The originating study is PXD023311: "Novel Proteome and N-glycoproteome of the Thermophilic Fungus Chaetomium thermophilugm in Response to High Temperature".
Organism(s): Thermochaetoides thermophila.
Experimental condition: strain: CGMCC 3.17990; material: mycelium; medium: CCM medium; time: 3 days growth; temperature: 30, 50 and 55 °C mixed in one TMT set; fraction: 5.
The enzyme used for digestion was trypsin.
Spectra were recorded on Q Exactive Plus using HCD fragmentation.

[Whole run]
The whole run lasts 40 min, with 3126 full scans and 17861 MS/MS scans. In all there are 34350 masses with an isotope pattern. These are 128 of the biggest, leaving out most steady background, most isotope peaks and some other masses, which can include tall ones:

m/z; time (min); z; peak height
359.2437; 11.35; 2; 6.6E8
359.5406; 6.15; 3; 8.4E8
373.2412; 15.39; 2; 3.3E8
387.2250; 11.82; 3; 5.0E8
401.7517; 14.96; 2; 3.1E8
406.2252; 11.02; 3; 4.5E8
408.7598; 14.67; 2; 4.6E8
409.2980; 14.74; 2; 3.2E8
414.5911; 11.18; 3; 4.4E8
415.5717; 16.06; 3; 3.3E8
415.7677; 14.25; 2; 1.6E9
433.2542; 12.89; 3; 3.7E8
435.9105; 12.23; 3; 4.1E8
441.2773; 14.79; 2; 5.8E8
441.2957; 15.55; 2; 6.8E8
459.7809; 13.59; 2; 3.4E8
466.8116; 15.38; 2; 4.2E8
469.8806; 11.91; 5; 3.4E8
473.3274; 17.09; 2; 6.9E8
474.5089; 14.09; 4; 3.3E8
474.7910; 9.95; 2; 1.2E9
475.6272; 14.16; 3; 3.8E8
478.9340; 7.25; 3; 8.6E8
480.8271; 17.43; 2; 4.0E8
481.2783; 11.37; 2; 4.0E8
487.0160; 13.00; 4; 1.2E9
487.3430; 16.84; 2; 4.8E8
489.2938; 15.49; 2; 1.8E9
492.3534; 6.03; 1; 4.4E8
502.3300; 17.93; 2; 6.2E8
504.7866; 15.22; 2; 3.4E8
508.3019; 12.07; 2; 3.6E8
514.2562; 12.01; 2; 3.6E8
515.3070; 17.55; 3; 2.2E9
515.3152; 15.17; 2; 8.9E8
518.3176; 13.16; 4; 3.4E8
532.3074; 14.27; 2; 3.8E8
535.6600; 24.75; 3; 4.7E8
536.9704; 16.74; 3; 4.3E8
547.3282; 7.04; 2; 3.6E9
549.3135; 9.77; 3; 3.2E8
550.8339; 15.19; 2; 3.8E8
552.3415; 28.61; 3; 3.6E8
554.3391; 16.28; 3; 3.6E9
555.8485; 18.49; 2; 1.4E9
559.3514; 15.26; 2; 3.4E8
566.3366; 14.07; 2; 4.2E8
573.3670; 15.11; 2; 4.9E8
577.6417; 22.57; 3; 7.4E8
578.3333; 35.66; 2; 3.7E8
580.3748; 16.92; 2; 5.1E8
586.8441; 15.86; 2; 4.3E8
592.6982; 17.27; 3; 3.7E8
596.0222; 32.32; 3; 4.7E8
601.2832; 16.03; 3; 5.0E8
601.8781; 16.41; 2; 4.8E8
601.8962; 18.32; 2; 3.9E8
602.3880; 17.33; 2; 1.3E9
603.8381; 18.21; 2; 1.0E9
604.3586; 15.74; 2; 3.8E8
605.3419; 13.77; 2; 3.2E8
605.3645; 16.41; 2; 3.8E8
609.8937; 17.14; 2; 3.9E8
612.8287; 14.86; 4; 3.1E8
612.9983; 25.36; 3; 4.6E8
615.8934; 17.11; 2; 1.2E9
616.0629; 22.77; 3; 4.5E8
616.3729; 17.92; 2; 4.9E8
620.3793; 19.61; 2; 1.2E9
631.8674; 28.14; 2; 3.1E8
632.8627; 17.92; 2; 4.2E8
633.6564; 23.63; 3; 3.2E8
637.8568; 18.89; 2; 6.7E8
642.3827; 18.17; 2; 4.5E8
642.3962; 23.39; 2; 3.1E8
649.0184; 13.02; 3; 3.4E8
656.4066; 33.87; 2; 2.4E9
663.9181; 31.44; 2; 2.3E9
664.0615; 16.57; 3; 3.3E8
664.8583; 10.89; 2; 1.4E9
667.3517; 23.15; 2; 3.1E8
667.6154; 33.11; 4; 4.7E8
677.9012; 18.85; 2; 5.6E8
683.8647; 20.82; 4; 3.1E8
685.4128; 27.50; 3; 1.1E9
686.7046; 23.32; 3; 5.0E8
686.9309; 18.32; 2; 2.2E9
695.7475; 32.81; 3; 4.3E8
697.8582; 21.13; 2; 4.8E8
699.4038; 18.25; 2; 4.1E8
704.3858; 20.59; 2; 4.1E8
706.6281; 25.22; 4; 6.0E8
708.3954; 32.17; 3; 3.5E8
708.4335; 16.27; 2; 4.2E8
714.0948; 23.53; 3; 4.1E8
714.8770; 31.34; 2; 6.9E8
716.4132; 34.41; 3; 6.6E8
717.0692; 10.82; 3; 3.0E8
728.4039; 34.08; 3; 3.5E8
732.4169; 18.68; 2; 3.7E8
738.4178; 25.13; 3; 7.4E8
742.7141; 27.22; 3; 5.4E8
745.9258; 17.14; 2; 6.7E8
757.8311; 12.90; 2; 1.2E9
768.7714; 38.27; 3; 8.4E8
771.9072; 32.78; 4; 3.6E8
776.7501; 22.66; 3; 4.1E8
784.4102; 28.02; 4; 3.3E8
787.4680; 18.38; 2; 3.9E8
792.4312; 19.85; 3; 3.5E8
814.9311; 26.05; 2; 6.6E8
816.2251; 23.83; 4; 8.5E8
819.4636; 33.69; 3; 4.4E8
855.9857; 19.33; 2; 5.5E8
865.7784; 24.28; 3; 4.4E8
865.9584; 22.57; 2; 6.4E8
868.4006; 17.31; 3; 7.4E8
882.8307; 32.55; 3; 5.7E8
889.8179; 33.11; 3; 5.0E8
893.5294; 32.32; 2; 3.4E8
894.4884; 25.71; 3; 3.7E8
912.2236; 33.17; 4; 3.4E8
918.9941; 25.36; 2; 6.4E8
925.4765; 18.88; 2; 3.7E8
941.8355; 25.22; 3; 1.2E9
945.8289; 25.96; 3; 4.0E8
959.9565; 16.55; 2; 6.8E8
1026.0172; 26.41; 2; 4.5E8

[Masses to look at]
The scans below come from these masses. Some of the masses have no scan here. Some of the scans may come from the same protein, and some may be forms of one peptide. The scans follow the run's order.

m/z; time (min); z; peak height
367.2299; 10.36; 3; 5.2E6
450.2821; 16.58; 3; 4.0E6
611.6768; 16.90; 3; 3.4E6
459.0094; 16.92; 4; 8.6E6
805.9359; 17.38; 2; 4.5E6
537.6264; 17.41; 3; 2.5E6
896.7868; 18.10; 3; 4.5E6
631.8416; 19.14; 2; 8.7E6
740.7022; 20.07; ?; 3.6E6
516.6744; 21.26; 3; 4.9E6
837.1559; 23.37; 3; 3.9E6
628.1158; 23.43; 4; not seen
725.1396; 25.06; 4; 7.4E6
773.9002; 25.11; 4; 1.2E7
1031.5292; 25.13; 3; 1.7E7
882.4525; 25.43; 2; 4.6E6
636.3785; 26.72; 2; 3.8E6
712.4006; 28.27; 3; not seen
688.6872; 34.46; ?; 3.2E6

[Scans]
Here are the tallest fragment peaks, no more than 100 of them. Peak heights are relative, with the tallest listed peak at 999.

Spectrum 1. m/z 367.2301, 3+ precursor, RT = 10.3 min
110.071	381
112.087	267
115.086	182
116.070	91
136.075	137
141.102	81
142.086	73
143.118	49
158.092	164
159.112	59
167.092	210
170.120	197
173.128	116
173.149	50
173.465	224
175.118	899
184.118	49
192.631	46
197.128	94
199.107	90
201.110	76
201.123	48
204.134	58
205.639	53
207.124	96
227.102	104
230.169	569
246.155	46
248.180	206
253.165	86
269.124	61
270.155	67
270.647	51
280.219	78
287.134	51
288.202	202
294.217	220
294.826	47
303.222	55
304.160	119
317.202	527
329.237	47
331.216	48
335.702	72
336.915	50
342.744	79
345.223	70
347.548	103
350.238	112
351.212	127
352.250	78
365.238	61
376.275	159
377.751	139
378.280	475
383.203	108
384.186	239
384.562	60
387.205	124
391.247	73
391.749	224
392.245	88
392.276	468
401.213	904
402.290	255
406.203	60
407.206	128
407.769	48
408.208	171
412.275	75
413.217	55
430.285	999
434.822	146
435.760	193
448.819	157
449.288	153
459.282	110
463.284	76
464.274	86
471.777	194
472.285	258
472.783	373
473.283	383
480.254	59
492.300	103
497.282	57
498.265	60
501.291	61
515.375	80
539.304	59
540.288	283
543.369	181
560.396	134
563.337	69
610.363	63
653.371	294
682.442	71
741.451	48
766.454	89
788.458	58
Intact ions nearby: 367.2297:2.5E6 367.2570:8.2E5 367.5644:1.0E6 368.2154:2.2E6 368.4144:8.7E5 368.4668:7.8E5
Best hit: [+229.1629]-SLIRPER
How sure: 90%
Runners-up: nothing close
Source protein: chitin synthase (CTHT_0059710, G0SEU2, Chaetomium thermophilum)
What each peak is: 112.087 imm. R-NH3, 158.092 y1-NH3, 175.118 y1, 201.110 y3++, 230.169 cleaved tag, 270.155 y4-H2O++, 270.647 y4-NH3++, 287.134 y2-NH3, 304.160 y2, 317.202 b1, 335.702 y5++, 350.238 b4++, 383.203 y3-H2O, 384.186 y3-NH3, 392.245 y6++, 401.213 y3, 402.290 a2, 412.275 b2-H2O, 430.285 b2, 463.284 b6++, 515.375 a3, 539.304 y4-H2O, 540.288 y4-NH3, 543.369 b3, 653.371 y5-NH3, 682.442 b4-NH3, 766.454 y6-NH3

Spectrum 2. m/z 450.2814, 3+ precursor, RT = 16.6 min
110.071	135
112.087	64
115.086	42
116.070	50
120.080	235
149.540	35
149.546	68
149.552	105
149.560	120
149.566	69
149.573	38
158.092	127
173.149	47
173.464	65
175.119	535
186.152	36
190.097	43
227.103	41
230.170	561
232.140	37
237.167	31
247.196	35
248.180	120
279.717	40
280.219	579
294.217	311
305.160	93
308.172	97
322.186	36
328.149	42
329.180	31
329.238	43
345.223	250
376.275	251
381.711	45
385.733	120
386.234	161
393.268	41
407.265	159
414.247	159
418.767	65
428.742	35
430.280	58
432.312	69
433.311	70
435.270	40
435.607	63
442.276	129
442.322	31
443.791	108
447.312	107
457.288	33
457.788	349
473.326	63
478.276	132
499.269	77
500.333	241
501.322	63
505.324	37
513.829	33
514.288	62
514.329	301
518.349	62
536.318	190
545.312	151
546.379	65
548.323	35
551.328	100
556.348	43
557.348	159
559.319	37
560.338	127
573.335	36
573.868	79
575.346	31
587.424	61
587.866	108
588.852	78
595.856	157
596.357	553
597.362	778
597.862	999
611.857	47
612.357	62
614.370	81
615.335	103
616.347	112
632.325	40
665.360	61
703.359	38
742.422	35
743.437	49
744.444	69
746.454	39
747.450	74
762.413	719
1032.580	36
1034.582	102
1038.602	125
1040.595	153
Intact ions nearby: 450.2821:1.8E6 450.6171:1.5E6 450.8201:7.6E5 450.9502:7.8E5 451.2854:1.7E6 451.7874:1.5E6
Best hit: [+229.1629]-K[+229.1629]PETLFR
How sure: 99%
Runners-up: nothing close
Source protein: EngB-type G domain-containing protein (CTHT_0043600, G0S8V9, Chaetomium thermophilum)
What each peak is: 112.087 imm. R-NH3, 120.080 imm. F, 158.092 y1-NH3, 175.119 y1, 230.170 cleaved tag, 294.217 b1++, 305.160 y2-NH3, 322.186 y2, 328.149 PET internal, 381.711 y6++, 407.265 b3++, 435.270 y3, 457.788 b4++, 505.324 b5-H2O++, 514.329 b5++, 536.318 y4, 587.424 b1, 587.866 b6++, 665.360 y5, 762.413 y6

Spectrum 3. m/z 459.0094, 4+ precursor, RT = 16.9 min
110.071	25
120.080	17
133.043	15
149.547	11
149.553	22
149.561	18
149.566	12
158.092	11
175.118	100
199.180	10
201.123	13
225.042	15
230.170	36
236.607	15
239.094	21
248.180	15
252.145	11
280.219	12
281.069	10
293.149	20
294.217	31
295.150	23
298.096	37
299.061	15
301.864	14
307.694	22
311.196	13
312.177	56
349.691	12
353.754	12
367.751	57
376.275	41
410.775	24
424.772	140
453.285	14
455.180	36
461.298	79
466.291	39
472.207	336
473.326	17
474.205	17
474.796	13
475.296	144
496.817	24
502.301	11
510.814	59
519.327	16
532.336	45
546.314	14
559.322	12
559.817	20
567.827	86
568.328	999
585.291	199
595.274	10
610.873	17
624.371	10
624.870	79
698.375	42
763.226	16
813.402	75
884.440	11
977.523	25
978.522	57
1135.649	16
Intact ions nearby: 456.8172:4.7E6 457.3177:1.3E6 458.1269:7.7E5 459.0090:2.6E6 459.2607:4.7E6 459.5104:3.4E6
Best hit: [+229.1629]-K[+229.1629]FNTADIIC[+57.0215]HR
How sure: 99%
Runners-up: nothing close
Source protein: lytic cellulose monooxygenase (C4-dehydrogenating) (CTHT_0025030, G0S5P8, Chaetomium thermophilum)
What each peak is: 110.071 imm. H, 120.080 imm. F, 133.043 imm. C(cam), 158.092 y1-NH3, 175.118 y1, 230.170 cleaved tag, 236.607 y3++, 293.149 y4++, 294.217 b1++, 295.150 y2-NH3, 298.096 C[+57.0215]H internal, 312.177 y2, 349.691 y5++, 367.751 b2++, 424.772 b3++, 455.180 y3-NH3, 466.291 b4-H2O++, 472.207 y3, 475.296 b4++, 502.301 b5-NH3++, 510.814 b5++, 559.322 b6-H2O++, 559.817 b6-NH3++, 568.328 b6++, 585.291 y4, 624.870 b7++, 698.375 y5, 813.402 y6, 884.440 y7, 1135.649 b6

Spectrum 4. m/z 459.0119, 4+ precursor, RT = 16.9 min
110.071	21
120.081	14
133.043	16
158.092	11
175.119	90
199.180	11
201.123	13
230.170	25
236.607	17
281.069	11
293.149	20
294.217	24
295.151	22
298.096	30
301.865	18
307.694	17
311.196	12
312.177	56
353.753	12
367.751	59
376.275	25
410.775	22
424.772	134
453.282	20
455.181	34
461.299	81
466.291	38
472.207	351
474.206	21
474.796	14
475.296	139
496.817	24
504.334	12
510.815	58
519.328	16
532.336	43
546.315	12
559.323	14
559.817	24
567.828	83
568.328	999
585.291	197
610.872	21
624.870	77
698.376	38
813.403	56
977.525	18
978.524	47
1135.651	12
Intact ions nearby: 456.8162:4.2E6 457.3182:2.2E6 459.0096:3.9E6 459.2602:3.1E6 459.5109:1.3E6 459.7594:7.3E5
The same precursor as scan 3 and at about the same time. Shared peaks include scan 3's y1, y2, y3, y3++, y4, y4++, y5 and y6.
Best hit: [+229.1629]-K[+229.1629]FNTADIIC[+57.0215]HR
How sure: 99%
Runners-up: nothing close
Source protein: lytic cellulose monooxygenase (C4-dehydrogenating) (CTHT_0025030, G0S5P8, Chaetomium thermophilum)
What each peak is: 110.071 imm. H, 120.081 imm. F, 133.043 imm. C(cam), 158.092 y1-NH3, 175.119 y1, 230.170 cleaved tag, 236.607 y3++, 293.149 y4++, 294.217 b1++, 295.151 y2-NH3, 298.096 C[+57.0215]H internal, 312.177 y2, 367.751 b2++, 424.772 b3++, 455.181 y3-NH3, 466.291 b4-H2O++, 472.207 y3, 475.296 b4++, 510.815 b5++, 559.323 b6-H2O++, 559.817 b6-NH3++, 568.328 b6++, 585.291 y4, 624.870 b7++, 698.376 y5, 813.403 y6, 1135.651 b6

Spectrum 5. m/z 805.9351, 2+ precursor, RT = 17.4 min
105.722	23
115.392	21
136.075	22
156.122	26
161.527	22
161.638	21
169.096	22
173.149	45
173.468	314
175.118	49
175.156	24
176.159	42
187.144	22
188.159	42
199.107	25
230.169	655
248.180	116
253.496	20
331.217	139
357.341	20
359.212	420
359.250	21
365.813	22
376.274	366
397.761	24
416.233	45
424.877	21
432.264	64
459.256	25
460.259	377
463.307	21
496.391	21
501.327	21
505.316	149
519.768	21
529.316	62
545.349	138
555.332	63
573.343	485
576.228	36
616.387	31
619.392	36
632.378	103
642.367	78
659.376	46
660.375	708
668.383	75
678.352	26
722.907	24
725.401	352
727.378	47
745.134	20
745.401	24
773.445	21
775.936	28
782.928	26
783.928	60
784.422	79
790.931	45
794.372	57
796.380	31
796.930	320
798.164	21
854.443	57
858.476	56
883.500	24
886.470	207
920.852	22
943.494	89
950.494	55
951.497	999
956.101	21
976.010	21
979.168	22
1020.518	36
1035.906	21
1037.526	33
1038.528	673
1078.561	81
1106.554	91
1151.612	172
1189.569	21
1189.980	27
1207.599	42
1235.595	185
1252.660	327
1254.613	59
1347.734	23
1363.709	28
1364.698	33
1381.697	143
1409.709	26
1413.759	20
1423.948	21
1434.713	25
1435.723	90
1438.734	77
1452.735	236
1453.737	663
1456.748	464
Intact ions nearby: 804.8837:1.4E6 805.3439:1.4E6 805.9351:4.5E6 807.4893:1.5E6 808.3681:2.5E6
Best hit: [+229.1629]-ETLSPEGYEK[+229.1629]
How sure: 99%
Runners-up: nothing close
Source protein: DUF3500 domain-containing protein (CTHT_0059850, G0SEV6, Chaetomium thermophilum)
What each peak is: 136.075 imm. Y, 230.169 cleaved tag, 331.217 a1, 359.212 b1, 359.250 y1-NH3, 376.274 y1, 432.264 a2, 460.259 b2, 505.316 y2, 519.768 y7++, 545.349 a3, 555.332 b3-H2O, 573.343 b3, 576.228 PEGYE internal, 632.378 a4, 642.367 b4-H2O, 660.375 b4, 668.383 y3, 725.401 y4, 796.930 prec-H2O++, 854.443 y5, 858.476 a6, 886.470 b6, 943.494 b7, 951.497 y6, 1020.518 y7-H2O, 1038.528 y7, 1078.561 a8, 1106.554 b8, 1151.612 y8, 1207.599 a9, 1235.595 b9, 1252.660 y9

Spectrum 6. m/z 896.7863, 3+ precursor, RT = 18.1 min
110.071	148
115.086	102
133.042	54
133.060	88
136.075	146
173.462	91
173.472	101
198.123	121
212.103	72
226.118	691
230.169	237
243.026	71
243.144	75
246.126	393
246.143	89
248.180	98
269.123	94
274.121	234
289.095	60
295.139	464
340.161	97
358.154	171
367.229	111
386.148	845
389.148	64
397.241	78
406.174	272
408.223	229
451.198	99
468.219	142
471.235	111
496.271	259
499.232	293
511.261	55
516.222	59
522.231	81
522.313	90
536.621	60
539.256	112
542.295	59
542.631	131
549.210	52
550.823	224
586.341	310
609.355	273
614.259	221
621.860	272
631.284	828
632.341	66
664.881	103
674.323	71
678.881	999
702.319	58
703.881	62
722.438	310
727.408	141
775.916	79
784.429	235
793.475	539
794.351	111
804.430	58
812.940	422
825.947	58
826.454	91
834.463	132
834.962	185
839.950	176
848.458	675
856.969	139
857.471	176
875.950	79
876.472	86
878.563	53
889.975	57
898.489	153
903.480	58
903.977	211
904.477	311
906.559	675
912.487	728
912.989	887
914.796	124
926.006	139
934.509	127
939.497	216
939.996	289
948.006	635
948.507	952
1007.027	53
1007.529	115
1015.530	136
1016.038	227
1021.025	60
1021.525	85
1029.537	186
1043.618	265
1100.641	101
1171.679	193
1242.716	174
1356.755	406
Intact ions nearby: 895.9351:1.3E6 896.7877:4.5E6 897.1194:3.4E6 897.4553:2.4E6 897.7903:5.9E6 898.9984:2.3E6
Best hit: [+229.1629]-HEIIALHGAANPNGAQAYPQC[+57.0215]IN
How sure: 99%
Runners-up: nothing close
Source protein: lytic cellulose monooxygenase (C4-dehydrogenating) (CTHT_0025030, G0S5P8, Chaetomium thermophilum)
What each peak is: 110.071 imm. H, 133.042 imm. C(cam), 133.060 y1, 136.075 imm. Y, 198.123 PQ-CO internal, 212.103 NP internal, 226.118 PQ internal, 230.169 cleaved tag, 246.126 C[+57.0215]I-CO internal, 246.143 y2, 269.123 PNG internal, 274.121 C[+57.0215]I internal, 289.095 QC[+57.0215] internal, 340.161 PNGA internal, 367.229 b1, 386.148 PQC[+57.0215] internal, 389.148 y3-NH3, 397.241 b5++, 406.174 y3, 468.219 PNGAQ internal, 496.271 b2, 499.232 PQC[+57.0215]I internal, 516.222 y4-H2O, 522.313 b7++, 539.256 PNGAQA internal, 549.210 YPQC[+57.0215] internal, 550.823 b8++, 586.341 b9++, 609.355 b3, 614.259 y5-NH3, 621.860 b10++, 631.284 y5, 678.881 b11++, 722.438 b4, 727.408 b12++, 775.916 b13-NH3++, 784.429 b13++, 793.475 b5, 794.351 y6, 804.430 b14-NH3++, 812.940 b14++, 839.950 b15-NH3++, 848.458 b15++, 878.563 a6, 903.480 b16-H2O++, 903.977 b16-NH3++, 904.477 b16-NH3++ isotope, 906.559 b6, 912.487 b16++, 912.989 b16++ isotope, 939.497 b17-NH3++, 939.996 b17-NH3++ isotope, 948.006 b17++, 948.507 b17++ isotope, 1021.025 b18-NH3++, 1021.525 b18-NH3++ isotope, 1029.537 b18++, 1043.618 b7, 1100.641 b8, 1171.679 b9, 1242.716 b10, 1356.755 b11

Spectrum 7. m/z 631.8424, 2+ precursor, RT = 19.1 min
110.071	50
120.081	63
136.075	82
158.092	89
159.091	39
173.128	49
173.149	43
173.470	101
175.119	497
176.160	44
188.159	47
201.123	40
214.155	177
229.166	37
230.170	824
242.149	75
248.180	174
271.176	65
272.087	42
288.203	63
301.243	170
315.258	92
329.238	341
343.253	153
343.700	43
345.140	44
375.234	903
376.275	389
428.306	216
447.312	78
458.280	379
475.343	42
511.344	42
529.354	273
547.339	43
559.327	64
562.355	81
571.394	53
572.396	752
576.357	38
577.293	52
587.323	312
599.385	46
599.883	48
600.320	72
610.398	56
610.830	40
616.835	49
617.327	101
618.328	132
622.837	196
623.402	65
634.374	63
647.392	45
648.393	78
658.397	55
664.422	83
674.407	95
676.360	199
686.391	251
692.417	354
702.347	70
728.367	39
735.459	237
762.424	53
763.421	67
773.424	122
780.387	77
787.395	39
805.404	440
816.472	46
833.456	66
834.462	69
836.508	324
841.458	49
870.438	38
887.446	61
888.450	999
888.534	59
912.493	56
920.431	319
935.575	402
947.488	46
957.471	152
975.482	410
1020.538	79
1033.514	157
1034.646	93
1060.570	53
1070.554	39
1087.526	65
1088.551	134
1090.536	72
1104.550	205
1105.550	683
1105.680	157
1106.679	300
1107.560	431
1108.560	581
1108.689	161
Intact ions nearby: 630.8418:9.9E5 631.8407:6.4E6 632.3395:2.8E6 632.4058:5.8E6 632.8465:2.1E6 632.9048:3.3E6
Best hit: [+229.1629]-LDEVSDSIR
How sure: 99%
Runners-up: nothing close
Source protein: DUF3500 domain-containing protein (CTHT_0059850, G0SEV6, Chaetomium thermophilum)
What each peak is: 158.092 y1-NH3, 175.119 y1, 230.170 cleaved tag, 271.176 y2-NH3, 288.203 y2, 315.258 a1, 343.253 b1, 375.234 y3, 458.280 b2, 559.327 a3, 577.293 y5, 587.323 b3, 622.837 prec-H2O++, 658.397 a4, 676.360 y6, 686.391 b4, 773.424 b5, 787.395 y7-H2O, 805.404 y7, 870.438 b6-H2O, 888.450 b6, 920.431 y8, 947.488 a7, 957.471 b7-H2O, 975.482 b7, 1070.554 b8-H2O
Probable second peptide in the scan: [+229.1629]-VVTYPVK[+229.1629] (2+, m/z 632.41): 376.275 y1, 428.306 b2, 475.343 y2, 529.354 b3, 572.396 y3, 692.417 b4, 735.459 y4, 836.508 y5, 888.534 b6, 935.575 y6

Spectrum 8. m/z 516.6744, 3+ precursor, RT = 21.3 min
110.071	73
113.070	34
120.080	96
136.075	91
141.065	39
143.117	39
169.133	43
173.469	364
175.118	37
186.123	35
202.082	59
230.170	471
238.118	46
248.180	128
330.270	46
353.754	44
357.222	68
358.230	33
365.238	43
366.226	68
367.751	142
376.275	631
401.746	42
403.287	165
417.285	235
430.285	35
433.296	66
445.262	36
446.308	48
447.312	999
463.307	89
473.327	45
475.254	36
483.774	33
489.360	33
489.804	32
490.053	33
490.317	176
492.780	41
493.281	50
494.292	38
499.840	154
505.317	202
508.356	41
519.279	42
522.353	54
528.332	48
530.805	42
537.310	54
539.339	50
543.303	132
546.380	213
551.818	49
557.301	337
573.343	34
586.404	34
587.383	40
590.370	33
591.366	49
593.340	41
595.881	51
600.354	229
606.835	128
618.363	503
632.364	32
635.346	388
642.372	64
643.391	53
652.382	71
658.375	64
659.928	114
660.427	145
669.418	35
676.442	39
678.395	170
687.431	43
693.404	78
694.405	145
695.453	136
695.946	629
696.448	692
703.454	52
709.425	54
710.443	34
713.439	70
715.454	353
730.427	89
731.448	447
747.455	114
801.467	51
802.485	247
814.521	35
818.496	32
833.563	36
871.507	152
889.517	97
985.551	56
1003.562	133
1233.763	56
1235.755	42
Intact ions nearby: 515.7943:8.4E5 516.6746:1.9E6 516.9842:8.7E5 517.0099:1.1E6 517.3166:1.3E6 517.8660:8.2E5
Best hit: [+229.1629]-FK[+229.1629]VPIEK[+229.1629]
How sure: 90%
Runners-up: nothing close
Source protein: DNA topoisomerase I (CTHT_0057730, G0SCM2, Chaetomium thermophilum)
What each peak is: 120.080 imm. F, 230.170 cleaved tag, 358.230 y4++, 367.751 b2++, 376.275 y1, 417.285 b3++, 505.317 y2, 522.353 b5++, 715.454 y4, 814.521 y5, 833.563 b3
Probable second peptide in the scan: [+229.1629]-SISTLASNVAK[+229.1629] (3+, m/z 516.98): 430.285 b2, 447.312 y2, 546.380 y3, 618.363 b4, 731.448 b5, 747.455 y5, 802.485 b6, 818.496 y6, 889.517 b7, 1003.562 b8

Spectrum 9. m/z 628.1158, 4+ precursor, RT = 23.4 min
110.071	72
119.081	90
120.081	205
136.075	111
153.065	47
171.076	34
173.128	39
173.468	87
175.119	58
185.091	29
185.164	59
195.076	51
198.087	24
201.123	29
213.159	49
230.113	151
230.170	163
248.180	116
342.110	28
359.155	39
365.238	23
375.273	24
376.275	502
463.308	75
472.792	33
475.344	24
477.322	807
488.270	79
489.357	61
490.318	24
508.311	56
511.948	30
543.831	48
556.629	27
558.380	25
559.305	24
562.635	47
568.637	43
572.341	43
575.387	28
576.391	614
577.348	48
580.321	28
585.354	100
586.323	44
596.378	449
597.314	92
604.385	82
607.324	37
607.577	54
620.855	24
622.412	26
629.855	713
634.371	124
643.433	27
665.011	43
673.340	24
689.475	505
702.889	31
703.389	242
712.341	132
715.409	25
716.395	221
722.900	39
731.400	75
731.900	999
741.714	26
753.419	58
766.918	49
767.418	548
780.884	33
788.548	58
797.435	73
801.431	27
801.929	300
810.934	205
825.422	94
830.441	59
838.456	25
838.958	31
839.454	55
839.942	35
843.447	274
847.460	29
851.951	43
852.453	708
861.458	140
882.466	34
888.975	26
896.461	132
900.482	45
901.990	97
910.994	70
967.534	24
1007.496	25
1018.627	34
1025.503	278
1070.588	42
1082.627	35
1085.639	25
Best hit: [+229.1629]-EK[+229.1629]VEAAGDFGASTVLVTK[+229.1629]
How sure: 99%
Runners-up: nothing close
Source protein: Short-chain dehydrogenase/reductase 3 (CTHT_0053510, G0SDZ1, Chaetomium thermophilum)
What each peak is: 120.081 imm. F, 173.128 TV-CO internal, 185.164 VL-CO internal, 201.123 TV internal, 213.159 VL internal, 230.170 cleaved tag, 376.275 y1, 472.792 b4++, 477.322 y2, 508.311 b5++, 543.831 b6++, 558.380 y3-H2O, 572.341 b7++, 576.391 y3, 620.855 b8-H2O++, 629.855 b8++, 689.475 y4, 703.389 b9++, 722.900 b10-H2O++, 731.900 b10++, 767.418 b11++, 788.548 y5, 801.929 b12-H2O++, 810.934 b12++, 838.958 y15-H2O++, 839.454 y15-NH3++, 852.453 b13-H2O++, 861.458 b13++, 888.975 y16-NH3++, 901.990 b14-H2O++, 910.994 b14++, 967.534 b15++

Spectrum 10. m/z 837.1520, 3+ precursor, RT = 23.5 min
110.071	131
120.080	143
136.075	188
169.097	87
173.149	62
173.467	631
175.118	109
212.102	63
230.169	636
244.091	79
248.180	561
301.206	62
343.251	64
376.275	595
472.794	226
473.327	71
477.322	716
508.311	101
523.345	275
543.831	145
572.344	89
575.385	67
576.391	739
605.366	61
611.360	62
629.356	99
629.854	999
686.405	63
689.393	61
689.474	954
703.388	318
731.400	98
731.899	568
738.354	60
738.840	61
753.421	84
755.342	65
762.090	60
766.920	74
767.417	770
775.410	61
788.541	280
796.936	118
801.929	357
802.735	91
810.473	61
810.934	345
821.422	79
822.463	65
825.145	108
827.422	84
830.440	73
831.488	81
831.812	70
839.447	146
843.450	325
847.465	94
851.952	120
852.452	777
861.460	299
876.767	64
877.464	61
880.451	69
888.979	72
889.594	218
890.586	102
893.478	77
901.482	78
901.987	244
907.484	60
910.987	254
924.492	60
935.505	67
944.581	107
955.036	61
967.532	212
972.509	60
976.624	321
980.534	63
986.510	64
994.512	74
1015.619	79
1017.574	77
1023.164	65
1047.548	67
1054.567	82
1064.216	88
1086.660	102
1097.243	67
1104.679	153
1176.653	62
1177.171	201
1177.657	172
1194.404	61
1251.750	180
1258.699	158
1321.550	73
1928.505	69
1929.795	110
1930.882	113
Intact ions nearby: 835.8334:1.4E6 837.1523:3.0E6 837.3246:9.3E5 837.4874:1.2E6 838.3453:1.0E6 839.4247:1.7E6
The same neutral mass as scan 9, in a different charge state and at about the same time. Shared peaks include that scan's b13++, b14++, b15++, y1, y2, y3, y4 and y5.
Best hit: [+229.1629]-EK[+229.1629]VEAAGDFGASTVLVTK[+229.1629]
How sure: 98%
Runners-up: nothing close
Source protein: Short-chain dehydrogenase/reductase 3 (CTHT_0053510, G0SDZ1, Chaetomium thermophilum)
What each peak is: 120.080 imm. F, 230.169 cleaved tag, 244.091 AGD internal, 376.275 y1, 472.794 b4++, 477.322 y2, 508.311 b5++, 543.831 b6++, 572.344 b7++, 576.391 y3, 629.854 b8++, 689.474 y4, 703.388 b9++, 731.899 b10++, 767.417 b11++, 788.541 y5, 801.929 b12-H2O++, 810.934 b12++, 839.447 y15-NH3++, 852.452 b13-H2O++, 861.460 b13++, 888.979 y16-NH3++, 889.594 y6, 901.987 b14-H2O++, 910.987 b14++, 944.581 b4, 967.532 b15++, 976.624 y7, 1015.619 b5, 1086.660 b6, 1104.679 y9, 1251.750 y10, 1258.699 b8

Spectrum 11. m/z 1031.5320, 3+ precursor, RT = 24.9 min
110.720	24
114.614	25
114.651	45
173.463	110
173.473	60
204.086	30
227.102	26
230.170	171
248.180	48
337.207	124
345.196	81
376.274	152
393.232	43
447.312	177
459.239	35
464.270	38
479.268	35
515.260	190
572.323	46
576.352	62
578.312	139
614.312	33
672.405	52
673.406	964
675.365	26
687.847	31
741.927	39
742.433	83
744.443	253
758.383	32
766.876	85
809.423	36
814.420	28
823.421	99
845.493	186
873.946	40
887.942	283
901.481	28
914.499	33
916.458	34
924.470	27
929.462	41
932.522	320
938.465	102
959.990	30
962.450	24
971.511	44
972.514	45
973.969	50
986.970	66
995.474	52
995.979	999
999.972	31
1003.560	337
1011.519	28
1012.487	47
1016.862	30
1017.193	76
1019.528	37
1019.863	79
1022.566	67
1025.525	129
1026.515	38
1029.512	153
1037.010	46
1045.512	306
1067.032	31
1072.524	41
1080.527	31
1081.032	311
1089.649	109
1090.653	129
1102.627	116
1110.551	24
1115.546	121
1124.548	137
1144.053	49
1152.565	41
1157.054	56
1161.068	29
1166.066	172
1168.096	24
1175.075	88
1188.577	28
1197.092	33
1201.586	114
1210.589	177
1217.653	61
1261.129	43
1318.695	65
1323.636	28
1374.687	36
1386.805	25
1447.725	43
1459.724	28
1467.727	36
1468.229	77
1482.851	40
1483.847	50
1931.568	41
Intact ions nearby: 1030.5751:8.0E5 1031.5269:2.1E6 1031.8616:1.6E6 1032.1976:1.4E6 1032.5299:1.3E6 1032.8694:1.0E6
Best hit: [+229.1629]-DNIGERDPTFGTLETDVASTAPEAK[+229.1629]
How sure: 99%
Runners-up: nothing close
Source protein: Ribosomal protein L9 domain-containing protein (CTHT_0010280, G0S0J9, Chaetomium thermophilum)
What each peak is: 227.102 PE internal, 230.170 cleaved tag, 337.207 y4++, 345.196 b1, 376.274 y1, 447.312 y2, 459.239 b2, 515.260 b7++, 572.323 b3, 576.352 y3, 614.312 b9++, 673.406 y4, 687.847 b10++, 744.443 y5, 758.383 b5, 766.876 b12++, 814.420 b13-H2O++, 823.421 b13++, 845.493 y6, 887.942 b14++, 929.462 b15-H2O++, 932.522 y7, 938.465 b15++, 986.970 b16-H2O++, 995.979 b16++, 1003.560 y8, 1012.487 b7-NH3, 1025.525 prec-H2O+++, 1029.512 b7, 1045.512 b17++, 1072.524 b18-NH3++, 1081.032 b18++, 1102.627 y9, 1115.546 b19-H2O++, 1124.548 b19++, 1166.066 b20-H2O++, 1168.096 y20++, 1175.075 b20++, 1201.586 b21-H2O++, 1210.589 b21++, 1217.653 y10, 1261.129 y22++, 1318.695 y11, 1323.636 b23++, 1374.687 b10

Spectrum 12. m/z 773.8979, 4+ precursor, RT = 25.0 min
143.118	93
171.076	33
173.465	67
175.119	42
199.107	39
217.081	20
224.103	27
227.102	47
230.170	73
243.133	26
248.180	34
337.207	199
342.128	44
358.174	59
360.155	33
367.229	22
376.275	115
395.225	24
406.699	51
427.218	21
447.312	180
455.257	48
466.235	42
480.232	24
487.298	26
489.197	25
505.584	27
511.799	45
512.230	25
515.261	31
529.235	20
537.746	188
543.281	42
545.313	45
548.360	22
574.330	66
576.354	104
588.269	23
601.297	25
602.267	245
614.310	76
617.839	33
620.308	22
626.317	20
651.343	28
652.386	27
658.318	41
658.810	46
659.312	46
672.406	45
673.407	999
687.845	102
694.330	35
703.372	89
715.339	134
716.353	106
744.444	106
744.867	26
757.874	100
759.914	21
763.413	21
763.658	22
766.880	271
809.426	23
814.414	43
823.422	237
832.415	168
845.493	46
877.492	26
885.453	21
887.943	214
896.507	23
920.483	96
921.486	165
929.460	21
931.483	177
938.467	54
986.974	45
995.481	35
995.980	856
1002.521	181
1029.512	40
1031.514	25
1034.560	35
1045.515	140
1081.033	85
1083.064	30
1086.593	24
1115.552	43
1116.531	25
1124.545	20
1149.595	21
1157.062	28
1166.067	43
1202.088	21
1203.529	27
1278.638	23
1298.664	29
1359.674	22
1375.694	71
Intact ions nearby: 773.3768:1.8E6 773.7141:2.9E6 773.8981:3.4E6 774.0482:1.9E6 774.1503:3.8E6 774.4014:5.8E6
The same neutral mass as scan 11, in a different charge state and at about the same time. Shared peaks include scan 11's b19++, y1, y2, y3, y4, y4++, y5 and y6.
Best hit: [+229.1629]-DNIGERDPTFGTLETDVASTAPEAK[+229.1629]
How sure: 99%
Runners-up: nothing close
Source protein: Ribosomal protein L9 domain-containing protein (CTHT_0010280, G0S0J9, Chaetomium thermophilum)
What each peak is: 199.107 PT internal, 217.081 TD internal, 227.102 PE internal, 230.170 cleaved tag, 243.133 LE internal, 337.207 y4++, 376.275 y1, 447.312 y2, 515.261 b7++, 576.354 y3, 614.310 b9++, 651.343 y11-NH3++, 673.407 y4, 687.845 b10++, 716.353 b11++, 744.444 y5, 757.874 b12-H2O++, 766.880 b12++, 814.414 b13-H2O++, 823.422 b13++, 845.493 y6, 887.943 b14++, 929.460 b15-H2O++, 938.467 b15++, 986.974 b16-H2O++, 995.980 b16++, 1029.512 b7, 1045.515 b17++, 1081.033 b18++, 1115.552 b19-H2O++, 1124.545 b19++, 1166.067 b20-H2O++, 1202.088 b21-NH3++

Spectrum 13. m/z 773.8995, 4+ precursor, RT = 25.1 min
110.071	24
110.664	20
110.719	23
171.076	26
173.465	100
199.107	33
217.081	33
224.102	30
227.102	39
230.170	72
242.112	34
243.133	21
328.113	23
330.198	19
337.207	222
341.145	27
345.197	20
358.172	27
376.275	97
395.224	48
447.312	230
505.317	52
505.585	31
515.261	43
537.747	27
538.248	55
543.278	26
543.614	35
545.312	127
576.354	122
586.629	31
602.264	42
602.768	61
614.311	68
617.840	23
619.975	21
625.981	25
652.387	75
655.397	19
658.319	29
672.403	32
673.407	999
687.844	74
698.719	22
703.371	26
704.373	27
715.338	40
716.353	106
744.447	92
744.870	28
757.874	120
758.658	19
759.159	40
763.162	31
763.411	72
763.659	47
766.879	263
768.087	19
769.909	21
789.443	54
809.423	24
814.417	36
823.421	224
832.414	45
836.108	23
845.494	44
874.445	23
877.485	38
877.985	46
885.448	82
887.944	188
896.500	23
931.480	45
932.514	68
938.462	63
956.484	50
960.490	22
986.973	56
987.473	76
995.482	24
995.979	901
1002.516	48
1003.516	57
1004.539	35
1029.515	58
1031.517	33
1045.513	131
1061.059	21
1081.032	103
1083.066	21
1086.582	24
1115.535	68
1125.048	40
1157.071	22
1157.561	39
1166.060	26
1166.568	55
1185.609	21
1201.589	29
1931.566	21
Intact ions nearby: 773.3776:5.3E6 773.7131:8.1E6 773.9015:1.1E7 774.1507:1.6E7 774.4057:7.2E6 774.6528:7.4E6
The same neutral mass as scan 11, at another charge and at about the same time. The peaks in common include scan 11's b18++, y1, y2, y3, y4, y4++, y5 and y6.
Best hit: [+229.1629]-DNIGERDPTFGTLETDVASTAPEAK[+229.1629]
How sure: 99%
Runners-up: nothing close
Source protein: Ribosomal protein L9 domain-containing protein (CTHT_0010280, G0S0J9, Chaetomium thermophilum)
What each peak is: 199.107 PT internal, 217.081 TD internal, 227.102 PE internal, 230.170 cleaved tag, 243.133 LE internal, 337.207 y4++, 345.197 b1, 376.275 y1, 447.312 y2, 515.261 b7++, 576.354 y3, 614.311 b9++, 655.397 y4-H2O, 673.407 y4, 687.844 b10++, 716.353 b11++, 744.447 y5, 757.874 b12-H2O++, 766.879 b12++, 814.417 b13-H2O++, 823.421 b13++, 845.494 y6, 887.944 b14++, 938.462 b15++, 986.973 b16-H2O++, 987.473 b16-NH3++, 995.979 b16++, 1029.515 b7, 1045.513 b17++, 1081.032 b18++, 1115.535 b19-H2O++, 1166.060 b20-H2O++, 1166.568 b20-NH3++, 1201.589 b21-H2O++

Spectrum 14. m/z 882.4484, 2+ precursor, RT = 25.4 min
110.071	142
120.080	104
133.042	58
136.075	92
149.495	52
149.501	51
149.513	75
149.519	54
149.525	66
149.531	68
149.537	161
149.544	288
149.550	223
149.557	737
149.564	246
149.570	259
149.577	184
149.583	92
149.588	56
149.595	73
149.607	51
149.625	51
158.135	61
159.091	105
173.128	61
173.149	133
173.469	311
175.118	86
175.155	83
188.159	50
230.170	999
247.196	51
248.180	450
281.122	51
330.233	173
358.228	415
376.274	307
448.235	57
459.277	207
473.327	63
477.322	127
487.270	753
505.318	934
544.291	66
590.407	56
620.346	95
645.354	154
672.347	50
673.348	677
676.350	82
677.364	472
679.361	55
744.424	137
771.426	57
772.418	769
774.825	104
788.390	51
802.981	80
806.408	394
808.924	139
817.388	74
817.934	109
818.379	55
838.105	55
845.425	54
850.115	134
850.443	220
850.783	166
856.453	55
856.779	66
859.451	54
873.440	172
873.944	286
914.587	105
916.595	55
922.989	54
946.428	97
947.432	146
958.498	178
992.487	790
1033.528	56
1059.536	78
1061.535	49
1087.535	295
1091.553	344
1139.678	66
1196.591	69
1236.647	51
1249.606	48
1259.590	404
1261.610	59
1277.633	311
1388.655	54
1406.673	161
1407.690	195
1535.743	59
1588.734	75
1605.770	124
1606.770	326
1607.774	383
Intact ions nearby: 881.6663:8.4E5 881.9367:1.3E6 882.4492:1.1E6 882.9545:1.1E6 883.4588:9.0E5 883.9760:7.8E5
Best hit: [+229.1629]-QEWVWEGDK[+229.1629]E
How sure: 99%
Runners-up: nothing close
Source protein: DUF3500 domain-containing protein (CTHT_0059850, G0SEV6, Chaetomium thermophilum)
What each peak is: 159.091 imm. W, 230.170 cleaved tag, 330.233 a1, 358.228 b1, 459.277 a2, 487.270 b2, 505.318 y2, 620.346 y3, 645.354 a3, 673.348 b3, 677.364 y4, 744.424 a4, 772.418 b4, 788.390 y5-H2O, 806.408 y5, 808.924 b9++, 873.440 prec-H2O++, 873.944 prec-NH3++, 958.498 b5, 992.487 y6, 1087.535 b6, 1091.553 y7, 1259.590 b8, 1277.633 y8, 1388.655 y9-H2O, 1406.673 y9

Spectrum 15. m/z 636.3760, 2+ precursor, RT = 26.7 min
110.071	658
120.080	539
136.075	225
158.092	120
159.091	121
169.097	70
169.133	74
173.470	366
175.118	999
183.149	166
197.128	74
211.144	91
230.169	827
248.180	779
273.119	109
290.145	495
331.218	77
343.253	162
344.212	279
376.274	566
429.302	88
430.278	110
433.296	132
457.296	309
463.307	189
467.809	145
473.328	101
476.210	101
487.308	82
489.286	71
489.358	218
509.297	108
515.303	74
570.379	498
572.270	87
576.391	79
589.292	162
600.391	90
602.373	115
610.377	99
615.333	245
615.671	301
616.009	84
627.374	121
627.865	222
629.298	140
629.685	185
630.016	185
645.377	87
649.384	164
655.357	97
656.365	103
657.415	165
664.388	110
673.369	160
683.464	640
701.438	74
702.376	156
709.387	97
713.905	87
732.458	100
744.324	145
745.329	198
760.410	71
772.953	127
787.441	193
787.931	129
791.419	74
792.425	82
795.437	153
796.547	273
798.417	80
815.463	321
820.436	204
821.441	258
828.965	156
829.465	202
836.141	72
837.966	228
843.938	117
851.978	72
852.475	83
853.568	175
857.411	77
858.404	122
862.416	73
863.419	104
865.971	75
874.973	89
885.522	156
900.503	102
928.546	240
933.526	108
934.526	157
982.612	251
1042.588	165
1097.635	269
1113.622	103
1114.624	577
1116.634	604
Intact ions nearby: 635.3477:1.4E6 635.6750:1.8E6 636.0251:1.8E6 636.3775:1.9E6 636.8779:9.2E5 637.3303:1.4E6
Best hit: [+229.1629]-NLLLLGEDR
How sure: 99%
Runners-up: nothing close
Source protein: chitin synthase (CTHT_0059710, G0SEU2, Chaetomium thermophilum)
What each peak is: 158.092 y1-NH3, 175.118 y1, 230.169 cleaved tag, 273.119 y2-NH3, 290.145 y2, 344.212 b1, 429.302 a2, 457.296 b2, 476.210 y4, 570.379 b3, 572.270 y5-NH3, 589.292 y5, 627.374 prec-H2O++, 627.865 prec-NH3++, 683.464 b4, 702.376 y6, 796.547 b5, 815.463 y7, 853.568 b6, 928.546 y8, 982.612 b7, 1097.635 b8

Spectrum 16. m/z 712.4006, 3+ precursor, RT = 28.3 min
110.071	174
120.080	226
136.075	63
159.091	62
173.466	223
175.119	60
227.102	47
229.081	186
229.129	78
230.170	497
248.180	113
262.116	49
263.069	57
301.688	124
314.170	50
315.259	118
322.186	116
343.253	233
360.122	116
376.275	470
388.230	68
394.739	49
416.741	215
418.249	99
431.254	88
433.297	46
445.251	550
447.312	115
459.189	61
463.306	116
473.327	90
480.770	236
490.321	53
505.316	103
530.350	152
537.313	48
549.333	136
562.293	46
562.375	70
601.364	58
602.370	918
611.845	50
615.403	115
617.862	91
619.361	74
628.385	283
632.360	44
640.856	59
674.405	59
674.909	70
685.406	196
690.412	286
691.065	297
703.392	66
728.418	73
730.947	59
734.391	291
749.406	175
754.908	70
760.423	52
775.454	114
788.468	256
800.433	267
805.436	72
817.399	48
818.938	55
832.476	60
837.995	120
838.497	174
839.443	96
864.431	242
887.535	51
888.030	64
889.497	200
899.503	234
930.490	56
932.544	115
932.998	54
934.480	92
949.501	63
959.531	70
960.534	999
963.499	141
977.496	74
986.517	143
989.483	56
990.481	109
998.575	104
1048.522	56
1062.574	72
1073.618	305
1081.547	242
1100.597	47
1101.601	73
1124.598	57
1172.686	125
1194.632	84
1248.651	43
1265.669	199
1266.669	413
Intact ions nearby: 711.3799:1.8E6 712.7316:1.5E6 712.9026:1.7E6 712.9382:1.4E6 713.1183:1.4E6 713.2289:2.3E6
Best hit: [+229.1629]-STPLFGGAIVVDM[+15.9949]PEK[+229.1629]
How sure: 99%
Runners-up: nothing close
Source protein: Uncharacterized protein (CTHT_0017570, G0S2K7, Chaetomium thermophilum)
What each peak is: 120.080 imm. F, 230.170 cleaved tag, 262.116 FGG internal, 301.688 y3++, 314.170 VVD internal, 360.122 DM[+15.9949]P internal, 376.275 y1, 418.249 b2, 459.189 VDM[+15.9949]P internal, 505.316 y2, 602.370 y3, 628.385 b4, 685.406 y4-CH4SO, 691.065 prec-CH4SO+++, 749.406 y4, 775.454 b5, 800.433 y5-CH4SO, 832.476 b6, 864.431 y5, 889.497 b7, 899.503 y6-CH4SO, 932.544 a8, 960.534 b8, 963.499 y6, 998.575 y7-CH4SO, 1062.574 y7, 1073.618 b9, 1172.686 b10

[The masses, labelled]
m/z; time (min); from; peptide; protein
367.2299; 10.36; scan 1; [+229.1629]-SLIRPER; chitin synthase (G0SEU2)
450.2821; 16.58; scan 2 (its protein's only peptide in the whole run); [+229.1629]-K[+229.1629]PETLFR; EngB-type G domain-containing protein (G0S8V9) (rests on one peptide)
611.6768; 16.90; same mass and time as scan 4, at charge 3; [+229.1629]-K[+229.1629]FNTADIIC[+57.0215]HR; lytic cellulose monooxygenase (C4-dehydrogenating) (G0S5P8)
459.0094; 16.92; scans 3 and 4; [+229.1629]-K[+229.1629]FNTADIIC[+57.0215]HR; lytic cellulose monooxygenase (C4-dehydrogenating) (G0S5P8)
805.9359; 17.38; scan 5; [+229.1629]-ETLSPEGYEK[+229.1629]; DUF3500 domain-containing protein (G0SEV6)
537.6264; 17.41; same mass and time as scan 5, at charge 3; [+229.1629]-ETLSPEGYEK[+229.1629]; DUF3500 domain-containing protein (G0SEV6)
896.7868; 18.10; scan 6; [+229.1629]-HEIIALHGAANPNGAQAYPQC[+57.0215]IN; lytic cellulose monooxygenase (C4-dehydrogenating) (G0S5P8)
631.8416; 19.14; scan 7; [+229.1629]-LDEVSDSIR; DUF3500 domain-containing protein (G0SEV6)
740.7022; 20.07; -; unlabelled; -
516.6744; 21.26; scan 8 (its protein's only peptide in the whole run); [+229.1629]-FK[+229.1629]VPIEK[+229.1629]; DNA topoisomerase I (G0SCM2) (rests on one peptide)
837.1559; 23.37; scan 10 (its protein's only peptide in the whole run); [+229.1629]-EK[+229.1629]VEAAGDFGASTVLVTK[+229.1629]; Short-chain dehydrogenase/reductase 3 (G0SDZ1) (rests on one peptide)
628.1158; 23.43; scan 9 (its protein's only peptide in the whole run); [+229.1629]-EK[+229.1629]VEAAGDFGASTVLVTK[+229.1629]; Short-chain dehydrogenase/reductase 3 (G0SDZ1) (rests on one peptide)
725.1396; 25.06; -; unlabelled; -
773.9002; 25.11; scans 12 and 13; [+229.1629]-DNIGERDPTFGTLETDVASTAPEAK[+229.1629]; Ribosomal protein L9 domain-containing protein (G0S0J9)
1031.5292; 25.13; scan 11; [+229.1629]-DNIGERDPTFGTLETDVASTAPEAK[+229.1629]; Ribosomal protein L9 domain-containing protein (G0S0J9)
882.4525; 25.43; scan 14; [+229.1629]-QEWVWEGDK[+229.1629]E; DUF3500 domain-containing protein (G0SEV6)
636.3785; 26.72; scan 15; [+229.1629]-NLLLLGEDR; chitin synthase (G0SEU2)
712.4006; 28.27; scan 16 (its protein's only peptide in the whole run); [+229.1629]-STPLFGGAIVVDM[+15.9949]PEK[+229.1629]; Uncharacterized protein (G0S2K7) (rests on one peptide)
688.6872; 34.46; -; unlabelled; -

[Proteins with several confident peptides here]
- Scans 1 and 15: 2 peptides of chitin synthase (CTHT_0059710, G0SEU2, Chaetomium thermophilum). These scans cover residues 91-97 and 963-971 of its 1245 residues.
- Scans 3, 4 and 6: 2 peptides of lytic cellulose monooxygenase (C4-dehydrogenating) (CTHT_0025030, G0S5P8, Chaetomium thermophilum). These scans cover residues 70-80 and 178-200 of its 346 residues.
- Scans 5, 7 and 14: 3 peptides of DUF3500 domain-containing protein (CTHT_0059850, G0SEV6, Chaetomium thermophilum). These scans cover residues 131-139, 148-157 and 416-425 of its 425 residues.